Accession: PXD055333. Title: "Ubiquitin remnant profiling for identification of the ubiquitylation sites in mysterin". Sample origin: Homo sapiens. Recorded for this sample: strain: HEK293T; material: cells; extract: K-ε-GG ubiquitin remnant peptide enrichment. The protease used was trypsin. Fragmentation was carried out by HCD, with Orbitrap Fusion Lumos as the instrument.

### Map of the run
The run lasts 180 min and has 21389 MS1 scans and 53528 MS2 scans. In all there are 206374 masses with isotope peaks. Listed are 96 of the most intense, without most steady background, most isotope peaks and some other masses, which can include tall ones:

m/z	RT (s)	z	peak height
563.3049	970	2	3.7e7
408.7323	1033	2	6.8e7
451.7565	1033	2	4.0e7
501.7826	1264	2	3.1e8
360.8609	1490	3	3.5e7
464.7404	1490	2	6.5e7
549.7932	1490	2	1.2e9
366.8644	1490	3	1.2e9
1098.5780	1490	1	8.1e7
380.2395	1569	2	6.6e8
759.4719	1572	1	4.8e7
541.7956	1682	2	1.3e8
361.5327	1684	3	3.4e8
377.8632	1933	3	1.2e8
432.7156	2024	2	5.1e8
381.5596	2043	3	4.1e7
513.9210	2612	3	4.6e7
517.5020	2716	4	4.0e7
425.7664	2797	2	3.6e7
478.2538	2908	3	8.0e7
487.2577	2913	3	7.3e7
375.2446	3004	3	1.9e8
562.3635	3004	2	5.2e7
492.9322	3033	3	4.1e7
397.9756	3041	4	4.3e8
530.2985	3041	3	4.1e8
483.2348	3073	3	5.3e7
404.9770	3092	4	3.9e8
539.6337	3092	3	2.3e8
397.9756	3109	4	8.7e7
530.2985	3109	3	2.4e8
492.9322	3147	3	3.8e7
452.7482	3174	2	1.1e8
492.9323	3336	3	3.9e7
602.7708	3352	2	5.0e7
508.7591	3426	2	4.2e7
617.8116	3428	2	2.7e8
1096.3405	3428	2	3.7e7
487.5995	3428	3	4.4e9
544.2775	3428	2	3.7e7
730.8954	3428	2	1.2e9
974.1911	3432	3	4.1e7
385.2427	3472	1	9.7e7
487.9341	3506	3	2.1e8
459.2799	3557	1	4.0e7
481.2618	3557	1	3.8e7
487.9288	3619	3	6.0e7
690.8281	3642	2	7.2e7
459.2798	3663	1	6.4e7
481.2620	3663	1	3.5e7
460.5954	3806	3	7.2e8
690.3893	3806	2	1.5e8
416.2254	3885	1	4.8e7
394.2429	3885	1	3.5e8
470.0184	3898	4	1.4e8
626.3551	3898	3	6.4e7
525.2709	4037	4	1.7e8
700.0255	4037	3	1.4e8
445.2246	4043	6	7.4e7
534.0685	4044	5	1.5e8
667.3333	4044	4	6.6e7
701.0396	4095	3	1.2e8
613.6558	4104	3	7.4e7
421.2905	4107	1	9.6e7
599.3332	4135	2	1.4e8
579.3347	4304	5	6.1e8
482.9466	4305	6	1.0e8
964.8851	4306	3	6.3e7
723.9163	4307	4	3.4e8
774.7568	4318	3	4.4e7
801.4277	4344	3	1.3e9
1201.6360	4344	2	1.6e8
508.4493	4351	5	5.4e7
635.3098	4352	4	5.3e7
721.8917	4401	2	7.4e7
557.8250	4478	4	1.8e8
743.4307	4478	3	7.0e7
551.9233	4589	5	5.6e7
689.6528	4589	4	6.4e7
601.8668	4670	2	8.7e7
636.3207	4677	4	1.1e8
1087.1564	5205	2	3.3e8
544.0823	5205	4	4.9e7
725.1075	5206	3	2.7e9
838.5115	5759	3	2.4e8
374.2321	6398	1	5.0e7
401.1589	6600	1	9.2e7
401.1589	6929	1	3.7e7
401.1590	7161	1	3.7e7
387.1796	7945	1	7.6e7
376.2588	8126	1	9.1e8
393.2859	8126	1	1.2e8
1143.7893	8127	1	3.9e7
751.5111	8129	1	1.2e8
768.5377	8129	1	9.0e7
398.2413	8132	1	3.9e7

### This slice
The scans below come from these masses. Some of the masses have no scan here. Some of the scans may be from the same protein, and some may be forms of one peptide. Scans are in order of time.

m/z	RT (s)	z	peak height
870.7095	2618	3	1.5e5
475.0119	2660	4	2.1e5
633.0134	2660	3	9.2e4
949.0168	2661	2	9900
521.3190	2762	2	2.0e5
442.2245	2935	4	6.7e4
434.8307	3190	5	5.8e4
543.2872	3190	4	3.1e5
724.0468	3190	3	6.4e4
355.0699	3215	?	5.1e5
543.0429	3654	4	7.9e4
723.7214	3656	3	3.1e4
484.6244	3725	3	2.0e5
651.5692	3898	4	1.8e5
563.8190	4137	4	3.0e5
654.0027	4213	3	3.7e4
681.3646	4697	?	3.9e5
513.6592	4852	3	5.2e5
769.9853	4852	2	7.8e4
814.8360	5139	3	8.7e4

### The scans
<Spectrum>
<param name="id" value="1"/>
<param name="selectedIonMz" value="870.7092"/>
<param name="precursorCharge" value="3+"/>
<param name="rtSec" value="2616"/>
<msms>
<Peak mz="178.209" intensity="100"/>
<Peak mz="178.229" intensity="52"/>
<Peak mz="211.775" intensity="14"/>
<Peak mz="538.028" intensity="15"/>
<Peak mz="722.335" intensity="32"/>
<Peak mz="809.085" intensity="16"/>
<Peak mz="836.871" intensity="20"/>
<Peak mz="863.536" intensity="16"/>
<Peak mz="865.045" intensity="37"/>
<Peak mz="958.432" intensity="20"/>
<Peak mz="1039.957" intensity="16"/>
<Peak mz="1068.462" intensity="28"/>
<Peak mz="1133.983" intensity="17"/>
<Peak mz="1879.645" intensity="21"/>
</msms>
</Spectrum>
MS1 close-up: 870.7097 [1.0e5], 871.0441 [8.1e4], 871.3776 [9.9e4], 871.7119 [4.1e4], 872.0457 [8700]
Matches: {"GGAGTMGYKDNDGEEEEREGGAAGPR": "toss-up, 60%"}
Protein: Protein LIAT1 (LIAT1, Q6ZQX7), if the peptide is right
Matched peaks: 722.34 y14^2+; 836.87 y16^2+; 958.43 y18^2+; 1039.96 y19^2+; 1068.46 y20^2+; 1133.98 y21^2+; 865.05 prec-17^3+

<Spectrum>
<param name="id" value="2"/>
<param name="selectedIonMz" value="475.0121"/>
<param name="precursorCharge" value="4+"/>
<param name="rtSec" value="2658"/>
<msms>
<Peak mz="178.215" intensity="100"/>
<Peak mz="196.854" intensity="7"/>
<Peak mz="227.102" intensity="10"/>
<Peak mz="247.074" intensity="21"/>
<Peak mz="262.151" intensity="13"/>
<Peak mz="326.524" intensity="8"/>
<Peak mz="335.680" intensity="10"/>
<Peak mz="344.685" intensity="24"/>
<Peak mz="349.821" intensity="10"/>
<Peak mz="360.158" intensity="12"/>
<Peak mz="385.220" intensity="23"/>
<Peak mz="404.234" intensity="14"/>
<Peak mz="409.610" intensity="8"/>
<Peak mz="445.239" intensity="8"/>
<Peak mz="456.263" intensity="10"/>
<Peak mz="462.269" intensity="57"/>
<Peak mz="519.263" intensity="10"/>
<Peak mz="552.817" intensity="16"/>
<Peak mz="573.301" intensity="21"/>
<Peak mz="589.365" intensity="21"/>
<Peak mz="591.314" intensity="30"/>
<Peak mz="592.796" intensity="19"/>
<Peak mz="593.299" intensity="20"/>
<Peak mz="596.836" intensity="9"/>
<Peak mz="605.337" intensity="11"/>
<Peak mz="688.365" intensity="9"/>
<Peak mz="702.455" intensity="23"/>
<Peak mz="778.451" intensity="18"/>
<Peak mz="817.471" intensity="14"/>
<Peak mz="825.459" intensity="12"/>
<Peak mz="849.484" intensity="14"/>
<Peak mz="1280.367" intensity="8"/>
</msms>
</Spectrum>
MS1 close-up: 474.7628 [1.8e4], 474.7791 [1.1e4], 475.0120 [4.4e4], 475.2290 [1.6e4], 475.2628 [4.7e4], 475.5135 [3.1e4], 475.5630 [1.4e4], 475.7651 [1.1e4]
Matches: {"AAK(+114.04)AAGARPLTSPESLSR": "very likely, 90%"}
Protein: Large proline-rich protein BAG6 (BAG6, P46379)
Matched peaks: 262.15 y2; 462.27 y4; 591.31 y5; 688.37 y6; 344.69 y6^2+; 385.22 b3; 456.26 b4; 605.34 b12^2+; 445.24 y4-17; 573.30 y5-18; 335.68 y6-18^2+; 552.82 b11-18^2+; 596.84 b12-17^2+; 227.10 internal-PE

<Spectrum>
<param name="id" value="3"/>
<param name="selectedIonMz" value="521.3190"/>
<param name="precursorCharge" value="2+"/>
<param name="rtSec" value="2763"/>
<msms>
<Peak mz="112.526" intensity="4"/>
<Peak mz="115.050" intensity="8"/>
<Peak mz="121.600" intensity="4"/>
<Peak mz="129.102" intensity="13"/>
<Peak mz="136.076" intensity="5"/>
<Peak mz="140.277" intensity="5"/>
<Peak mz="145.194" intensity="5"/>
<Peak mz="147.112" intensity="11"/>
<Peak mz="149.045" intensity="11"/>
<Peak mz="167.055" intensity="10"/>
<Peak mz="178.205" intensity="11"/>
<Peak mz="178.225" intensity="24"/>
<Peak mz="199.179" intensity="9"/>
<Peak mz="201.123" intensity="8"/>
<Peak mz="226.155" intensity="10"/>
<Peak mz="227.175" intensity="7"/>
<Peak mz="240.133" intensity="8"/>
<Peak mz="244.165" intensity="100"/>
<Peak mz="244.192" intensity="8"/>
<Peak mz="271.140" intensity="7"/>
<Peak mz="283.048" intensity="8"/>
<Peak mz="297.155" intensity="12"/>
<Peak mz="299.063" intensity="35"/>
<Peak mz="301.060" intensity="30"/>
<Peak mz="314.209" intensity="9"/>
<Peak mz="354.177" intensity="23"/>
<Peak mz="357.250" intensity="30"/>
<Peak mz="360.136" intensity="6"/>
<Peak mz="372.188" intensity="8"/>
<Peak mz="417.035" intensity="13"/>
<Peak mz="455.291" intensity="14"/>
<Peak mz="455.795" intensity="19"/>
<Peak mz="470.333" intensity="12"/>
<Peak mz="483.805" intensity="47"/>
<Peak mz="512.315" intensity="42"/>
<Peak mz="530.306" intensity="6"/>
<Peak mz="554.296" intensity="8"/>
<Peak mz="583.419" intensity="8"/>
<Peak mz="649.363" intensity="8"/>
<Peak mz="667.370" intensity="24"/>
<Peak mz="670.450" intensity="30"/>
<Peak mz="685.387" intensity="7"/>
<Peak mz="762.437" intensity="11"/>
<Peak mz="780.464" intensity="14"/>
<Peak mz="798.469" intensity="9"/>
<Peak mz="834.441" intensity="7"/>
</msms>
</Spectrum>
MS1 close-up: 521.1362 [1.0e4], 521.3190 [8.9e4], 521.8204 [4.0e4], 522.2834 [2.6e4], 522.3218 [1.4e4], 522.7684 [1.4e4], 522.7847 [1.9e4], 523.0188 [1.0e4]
Matches: {"EK(+114.04)SIILPK": "near certain, 99%"}
Protein: Interferon gamma receptor 1 (IFNGR1, P15260)
Matched peaks: 147.11 y1; 244.17 y2; 357.25 y3; 470.33 y4; 583.42 y5; 670.45 y6; 372.19 b2; 685.39 b5; 798.47 b6; 129.10 y1-18; 226.16 y2-18; 354.18 b2-18; 554.30 b4-18; 667.37 b5-18; 780.46 b6-18; 512.32 prec-18^2+; 199.18 internal-II-28; 201.12 internal-SI; 227.18 internal-II; 314.21 internal-SII

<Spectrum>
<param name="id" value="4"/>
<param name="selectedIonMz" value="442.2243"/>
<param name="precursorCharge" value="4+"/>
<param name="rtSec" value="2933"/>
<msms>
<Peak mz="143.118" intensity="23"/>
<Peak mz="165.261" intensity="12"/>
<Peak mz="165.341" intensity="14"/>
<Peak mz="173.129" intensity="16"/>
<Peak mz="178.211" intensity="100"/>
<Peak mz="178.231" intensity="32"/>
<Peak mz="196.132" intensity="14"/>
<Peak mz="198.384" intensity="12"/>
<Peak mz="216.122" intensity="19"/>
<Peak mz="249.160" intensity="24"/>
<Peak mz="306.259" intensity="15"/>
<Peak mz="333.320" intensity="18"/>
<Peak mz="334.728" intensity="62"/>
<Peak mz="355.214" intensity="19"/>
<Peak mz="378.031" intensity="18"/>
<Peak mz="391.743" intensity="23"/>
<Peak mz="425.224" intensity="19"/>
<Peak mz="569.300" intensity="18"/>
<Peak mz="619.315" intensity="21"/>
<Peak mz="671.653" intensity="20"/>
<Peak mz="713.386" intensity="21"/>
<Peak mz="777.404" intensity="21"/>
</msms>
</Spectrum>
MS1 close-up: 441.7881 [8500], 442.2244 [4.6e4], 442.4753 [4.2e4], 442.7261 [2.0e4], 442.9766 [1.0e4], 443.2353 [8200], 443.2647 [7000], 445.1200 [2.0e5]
Matches: none found

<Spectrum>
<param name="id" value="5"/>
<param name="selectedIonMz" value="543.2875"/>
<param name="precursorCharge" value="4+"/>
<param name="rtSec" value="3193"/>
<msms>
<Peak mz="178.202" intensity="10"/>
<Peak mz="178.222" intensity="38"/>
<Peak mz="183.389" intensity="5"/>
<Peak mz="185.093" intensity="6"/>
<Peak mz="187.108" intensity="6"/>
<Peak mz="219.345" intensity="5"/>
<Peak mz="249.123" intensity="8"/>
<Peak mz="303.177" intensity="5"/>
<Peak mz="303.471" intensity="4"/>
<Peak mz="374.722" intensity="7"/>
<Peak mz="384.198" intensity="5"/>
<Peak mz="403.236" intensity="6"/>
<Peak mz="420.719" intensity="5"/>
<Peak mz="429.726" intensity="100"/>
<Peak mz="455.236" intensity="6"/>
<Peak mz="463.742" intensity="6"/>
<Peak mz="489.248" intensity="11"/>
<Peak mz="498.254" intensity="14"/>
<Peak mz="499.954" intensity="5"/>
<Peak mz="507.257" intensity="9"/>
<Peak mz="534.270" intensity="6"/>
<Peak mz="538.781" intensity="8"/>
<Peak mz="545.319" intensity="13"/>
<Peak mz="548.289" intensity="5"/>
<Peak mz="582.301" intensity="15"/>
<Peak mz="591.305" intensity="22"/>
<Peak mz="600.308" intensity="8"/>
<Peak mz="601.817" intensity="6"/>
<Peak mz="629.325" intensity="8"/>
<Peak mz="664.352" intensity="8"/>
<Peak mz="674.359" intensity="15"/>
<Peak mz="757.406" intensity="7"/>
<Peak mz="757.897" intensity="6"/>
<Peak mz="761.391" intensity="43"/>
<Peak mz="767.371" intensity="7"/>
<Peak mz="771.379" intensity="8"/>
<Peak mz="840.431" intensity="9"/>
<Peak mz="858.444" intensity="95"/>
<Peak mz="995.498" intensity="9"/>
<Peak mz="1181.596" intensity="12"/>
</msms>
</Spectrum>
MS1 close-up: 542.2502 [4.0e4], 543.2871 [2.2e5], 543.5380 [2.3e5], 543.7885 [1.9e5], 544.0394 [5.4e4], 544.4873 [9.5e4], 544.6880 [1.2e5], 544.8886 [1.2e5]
Matches: {"EFKEHIAASVSIPSEK(+114.04)QR": "very likely, 90%"}
Protein: Large proline-rich protein BAG6 (BAG6, P46379)
Matched peaks: 303.18 y2; 545.32 y3; 674.36 y4; 761.39 y5; 858.44 y6; 429.73 y6^2+; 463.74 b8^2+; 507.26 b9^2+; 600.31 b11^2+; 840.43 y6-18; 420.72 y6-18^2+; 767.37 b6-17; 995.50 b9-18; 498.25 b9-18^2+; 1181.60 b11-18; 591.31 b11-18^2+; 249.12 a2; 538.78 prec-18^4+; 185.09 internal-PS; 187.11 internal-SV

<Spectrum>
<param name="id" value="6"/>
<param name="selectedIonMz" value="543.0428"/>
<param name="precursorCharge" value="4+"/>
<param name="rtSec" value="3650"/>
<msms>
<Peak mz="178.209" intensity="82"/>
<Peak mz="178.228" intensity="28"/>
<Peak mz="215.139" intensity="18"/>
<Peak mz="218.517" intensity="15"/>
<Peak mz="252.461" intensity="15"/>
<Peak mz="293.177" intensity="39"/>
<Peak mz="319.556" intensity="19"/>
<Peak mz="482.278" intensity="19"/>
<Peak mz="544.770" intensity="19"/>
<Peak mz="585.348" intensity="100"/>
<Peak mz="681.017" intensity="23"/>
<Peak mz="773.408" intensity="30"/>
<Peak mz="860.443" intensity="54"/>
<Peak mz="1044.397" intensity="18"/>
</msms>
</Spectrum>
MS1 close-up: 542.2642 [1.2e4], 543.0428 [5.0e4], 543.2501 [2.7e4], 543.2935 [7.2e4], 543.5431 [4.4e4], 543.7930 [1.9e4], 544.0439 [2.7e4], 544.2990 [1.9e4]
Matches: {"VKPQPPLSDAYLSGMPAK(+114.04)R": "toss-up, 60%"}
Protein: Large proline-rich protein BAG6 (BAG6, P46379), if the peptide is right
Matched peaks: 585.35 y4; 293.18 y4^2+; 773.41 y6; 860.44 y7

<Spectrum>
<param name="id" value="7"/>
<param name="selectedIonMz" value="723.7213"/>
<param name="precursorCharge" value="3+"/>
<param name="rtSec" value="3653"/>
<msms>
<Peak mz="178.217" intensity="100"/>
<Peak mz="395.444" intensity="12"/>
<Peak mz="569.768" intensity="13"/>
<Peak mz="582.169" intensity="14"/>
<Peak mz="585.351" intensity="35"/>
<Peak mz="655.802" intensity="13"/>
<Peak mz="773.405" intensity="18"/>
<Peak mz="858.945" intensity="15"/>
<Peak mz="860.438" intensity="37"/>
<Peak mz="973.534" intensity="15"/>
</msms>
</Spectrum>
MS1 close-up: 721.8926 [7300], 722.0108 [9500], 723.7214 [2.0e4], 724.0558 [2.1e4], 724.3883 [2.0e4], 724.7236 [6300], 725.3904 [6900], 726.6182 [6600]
Matches: {"VKPQPPLSDAYLSGMPAK(+114.04)R": "very likely, 90%"}
Protein: Large proline-rich protein BAG6 (BAG6, P46379)
Matched peaks: 585.35 y4; 773.41 y6; 860.44 y7; 973.53 y8; 858.95 y15^2+

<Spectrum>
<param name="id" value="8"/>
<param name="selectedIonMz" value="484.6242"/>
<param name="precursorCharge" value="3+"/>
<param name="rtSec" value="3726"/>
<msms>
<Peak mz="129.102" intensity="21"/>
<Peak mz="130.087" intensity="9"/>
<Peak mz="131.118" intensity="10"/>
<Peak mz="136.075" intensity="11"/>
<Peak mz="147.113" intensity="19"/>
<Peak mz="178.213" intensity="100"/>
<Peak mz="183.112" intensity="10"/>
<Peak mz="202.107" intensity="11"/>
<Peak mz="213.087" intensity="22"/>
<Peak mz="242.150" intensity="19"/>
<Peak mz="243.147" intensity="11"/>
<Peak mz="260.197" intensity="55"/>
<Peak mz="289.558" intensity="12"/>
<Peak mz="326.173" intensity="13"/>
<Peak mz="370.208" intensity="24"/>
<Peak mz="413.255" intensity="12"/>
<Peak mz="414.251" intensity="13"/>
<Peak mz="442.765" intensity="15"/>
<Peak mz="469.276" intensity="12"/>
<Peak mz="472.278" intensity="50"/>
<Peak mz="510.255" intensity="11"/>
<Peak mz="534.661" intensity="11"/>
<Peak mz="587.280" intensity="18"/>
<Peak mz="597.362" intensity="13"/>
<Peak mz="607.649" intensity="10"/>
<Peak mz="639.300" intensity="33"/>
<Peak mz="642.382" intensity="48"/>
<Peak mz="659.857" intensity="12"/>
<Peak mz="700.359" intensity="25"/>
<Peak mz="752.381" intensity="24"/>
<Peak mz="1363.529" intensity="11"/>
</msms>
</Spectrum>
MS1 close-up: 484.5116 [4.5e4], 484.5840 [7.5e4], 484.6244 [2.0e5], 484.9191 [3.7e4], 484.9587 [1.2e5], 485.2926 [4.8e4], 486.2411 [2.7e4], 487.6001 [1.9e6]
Matches: {"LQQVVK(+114.04)GLPDLK": "near certain, 99%"}
Protein: Acetoacetyl-CoA synthetase (AACS, Q86V21)
Matched peaks: 147.11 y1; 260.20 y2; 472.28 y4; 642.38 y6; 442.77 y7^2+; 242.15 b2; 370.21 b3; 469.28 b4; 129.10 y1-18; 130.09 y1-17; 326.17 internal-LPD

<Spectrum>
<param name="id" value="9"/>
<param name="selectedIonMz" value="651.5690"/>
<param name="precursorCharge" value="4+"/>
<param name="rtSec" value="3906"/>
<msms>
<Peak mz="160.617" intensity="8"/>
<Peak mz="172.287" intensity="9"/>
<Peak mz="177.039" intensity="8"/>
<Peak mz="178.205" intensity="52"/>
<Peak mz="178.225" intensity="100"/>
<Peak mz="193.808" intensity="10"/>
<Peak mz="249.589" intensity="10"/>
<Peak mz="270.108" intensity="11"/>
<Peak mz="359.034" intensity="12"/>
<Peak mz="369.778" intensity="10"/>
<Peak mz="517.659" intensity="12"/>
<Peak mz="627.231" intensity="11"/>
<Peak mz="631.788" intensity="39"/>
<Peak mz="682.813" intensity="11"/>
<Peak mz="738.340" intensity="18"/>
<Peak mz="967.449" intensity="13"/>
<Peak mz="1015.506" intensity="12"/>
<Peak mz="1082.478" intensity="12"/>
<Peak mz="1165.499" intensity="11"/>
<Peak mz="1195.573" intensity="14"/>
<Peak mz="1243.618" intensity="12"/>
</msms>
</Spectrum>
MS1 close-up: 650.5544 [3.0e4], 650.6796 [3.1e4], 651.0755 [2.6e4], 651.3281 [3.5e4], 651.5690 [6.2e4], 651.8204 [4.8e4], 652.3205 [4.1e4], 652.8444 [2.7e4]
Matches: {"YSAVHWVATLNVGSGGAHASYYHR": "toss-up, 60%"}
Protein: Mitochondrial import receptor subunit TOM40B (TOMM40L, Q969M1), if the peptide is right
Matched peaks: 631.79 y12^2+; 738.34 y14^2+; 1015.51 b9

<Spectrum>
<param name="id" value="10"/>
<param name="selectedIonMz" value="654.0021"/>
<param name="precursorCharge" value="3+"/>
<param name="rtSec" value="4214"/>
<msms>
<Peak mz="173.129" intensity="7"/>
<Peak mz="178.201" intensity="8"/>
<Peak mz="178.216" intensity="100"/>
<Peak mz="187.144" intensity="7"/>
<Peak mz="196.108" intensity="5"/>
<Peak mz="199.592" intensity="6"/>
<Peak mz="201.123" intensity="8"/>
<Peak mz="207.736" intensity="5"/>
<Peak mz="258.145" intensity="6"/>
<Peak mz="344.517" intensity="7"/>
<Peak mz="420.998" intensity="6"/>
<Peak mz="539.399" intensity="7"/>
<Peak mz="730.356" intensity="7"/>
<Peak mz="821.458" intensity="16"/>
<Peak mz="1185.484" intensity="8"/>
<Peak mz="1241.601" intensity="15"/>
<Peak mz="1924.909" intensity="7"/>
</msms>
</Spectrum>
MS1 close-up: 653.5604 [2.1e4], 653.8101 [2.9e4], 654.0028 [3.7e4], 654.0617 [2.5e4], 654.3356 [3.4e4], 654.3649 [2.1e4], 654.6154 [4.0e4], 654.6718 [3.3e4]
Matches: {"SLIYK(+114.04)PLDGEWGTNPR": "toss-up, 60%"}
Protein: PH-interacting protein (PHIP, Q8WWQ0), if the peptide is right
Matched peaks: 730.36 y6; 1241.60 y11; 201.12 b2; 173.13 a2

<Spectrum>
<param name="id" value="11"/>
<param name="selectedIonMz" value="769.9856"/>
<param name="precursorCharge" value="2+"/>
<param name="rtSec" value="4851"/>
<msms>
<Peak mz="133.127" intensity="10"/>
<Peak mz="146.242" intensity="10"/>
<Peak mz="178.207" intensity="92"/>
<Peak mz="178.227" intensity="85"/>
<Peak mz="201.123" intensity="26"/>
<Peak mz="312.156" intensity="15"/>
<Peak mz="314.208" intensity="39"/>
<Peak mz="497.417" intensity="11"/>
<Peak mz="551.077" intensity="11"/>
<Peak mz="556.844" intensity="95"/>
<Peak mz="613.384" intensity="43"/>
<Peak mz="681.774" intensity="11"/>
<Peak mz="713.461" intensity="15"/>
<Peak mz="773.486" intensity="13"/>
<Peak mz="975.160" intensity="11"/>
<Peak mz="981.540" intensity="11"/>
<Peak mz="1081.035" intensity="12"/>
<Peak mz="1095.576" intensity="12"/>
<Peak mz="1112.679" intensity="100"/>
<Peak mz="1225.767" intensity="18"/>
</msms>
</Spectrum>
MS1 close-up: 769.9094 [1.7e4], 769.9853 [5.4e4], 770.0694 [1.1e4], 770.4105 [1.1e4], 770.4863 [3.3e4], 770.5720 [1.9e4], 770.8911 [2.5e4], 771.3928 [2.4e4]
Matches: {"SIILPK(+114.04)SLISVVR": "very likely, 90%"}
Protein: Interferon gamma receptor 1 (IFNGR1, P15260)
Matched peaks: 773.49 y7; 1112.68 y9; 556.84 y9^2+; 1225.77 y10; 613.38 y10^2+; 201.12 b2; 314.21 b3

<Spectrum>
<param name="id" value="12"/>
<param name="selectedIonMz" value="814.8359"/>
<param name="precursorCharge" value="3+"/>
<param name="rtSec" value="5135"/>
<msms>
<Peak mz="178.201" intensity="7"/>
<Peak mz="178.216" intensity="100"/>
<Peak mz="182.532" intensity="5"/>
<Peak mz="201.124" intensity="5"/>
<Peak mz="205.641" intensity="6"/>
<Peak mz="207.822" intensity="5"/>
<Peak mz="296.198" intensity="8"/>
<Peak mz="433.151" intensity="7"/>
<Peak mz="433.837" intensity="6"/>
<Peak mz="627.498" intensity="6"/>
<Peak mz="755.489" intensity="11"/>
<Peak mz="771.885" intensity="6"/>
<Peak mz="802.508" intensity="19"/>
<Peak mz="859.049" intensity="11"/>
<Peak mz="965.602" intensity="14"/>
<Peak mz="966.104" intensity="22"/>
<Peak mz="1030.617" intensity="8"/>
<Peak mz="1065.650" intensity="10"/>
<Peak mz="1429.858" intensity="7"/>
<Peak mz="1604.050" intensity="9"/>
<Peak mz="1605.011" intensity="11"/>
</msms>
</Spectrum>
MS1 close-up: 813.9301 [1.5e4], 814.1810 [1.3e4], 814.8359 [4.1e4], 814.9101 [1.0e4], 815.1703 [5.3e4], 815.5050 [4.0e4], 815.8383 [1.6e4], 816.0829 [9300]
Matches: {"VPLAESK(+114.04)LLPAKRGLLEKPLR": "toss-up, 50%", "VPLAESKLLPAK(+114.04)RGLLEKPLR": "long shot, 5%"}
Protein: EvC complex member EVC (EVC, P57679), if the peptide is right
Matched peaks under the best match: 755.49 y6; 1604.05 y14; 802.51 y14^2+; 1065.65 b9

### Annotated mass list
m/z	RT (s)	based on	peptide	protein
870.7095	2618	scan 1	GGAGTMGYKDNDGEEEEREGGAAGPR (uncertain)	LIAT1, if the peptide is right
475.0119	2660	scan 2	AAK(+114.04)AAGARPLTSPESLSR	BAG6
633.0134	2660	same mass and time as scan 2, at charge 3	AAK(+114.04)AAGARPLTSPESLSR	BAG6
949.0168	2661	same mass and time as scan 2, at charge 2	AAK(+114.04)AAGARPLTSPESLSR	BAG6
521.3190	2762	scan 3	EK(+114.04)SIILPK	IFNGR1
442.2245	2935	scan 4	not assigned	-
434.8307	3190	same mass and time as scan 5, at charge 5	EFKEHIAASVSIPSEK(+114.04)QR	BAG6
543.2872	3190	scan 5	EFKEHIAASVSIPSEK(+114.04)QR	BAG6
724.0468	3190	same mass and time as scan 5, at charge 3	EFKEHIAASVSIPSEK(+114.04)QR	BAG6
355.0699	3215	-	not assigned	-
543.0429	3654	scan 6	VKPQPPLSDAYLSGMPAK(+114.04)R (uncertain)	BAG6, if the peptide is right
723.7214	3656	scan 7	VKPQPPLSDAYLSGMPAK(+114.04)R	BAG6
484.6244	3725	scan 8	LQQVVK(+114.04)GLPDLK	AACS
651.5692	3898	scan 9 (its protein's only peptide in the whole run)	YSAVHWVATLNVGSGGAHASYYHR (uncertain)	TOMM40L, if the peptide is right (rests on one peptide)
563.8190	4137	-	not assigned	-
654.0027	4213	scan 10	SLIYK(+114.04)PLDGEWGTNPR (uncertain)	PHIP, if the peptide is right
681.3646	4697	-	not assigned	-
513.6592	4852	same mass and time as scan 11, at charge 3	SIILPK(+114.04)SLISVVR	IFNGR1
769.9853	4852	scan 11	SIILPK(+114.04)SLISVVR	IFNGR1
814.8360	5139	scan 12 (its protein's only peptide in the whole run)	VPLAESK(+114.04)LLPAKRGLLEKPLR (uncertain)	EVC, if the peptide is right (rests on one peptide)

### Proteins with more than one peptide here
- Scans 2, 5 and 7: 3 peptides of Large proline-rich protein BAG6 (BAG6, P46379). These scans cover residues 41-58, 1032-1050 and 1070-1087 of its 1132 residues. Scan 6 may belong here too.
- Scans 3 and 11: 2 peptides of Interferon gamma receptor 1 (IFNGR1, P15260). These scans cover residues 278-292 of its 489 residues.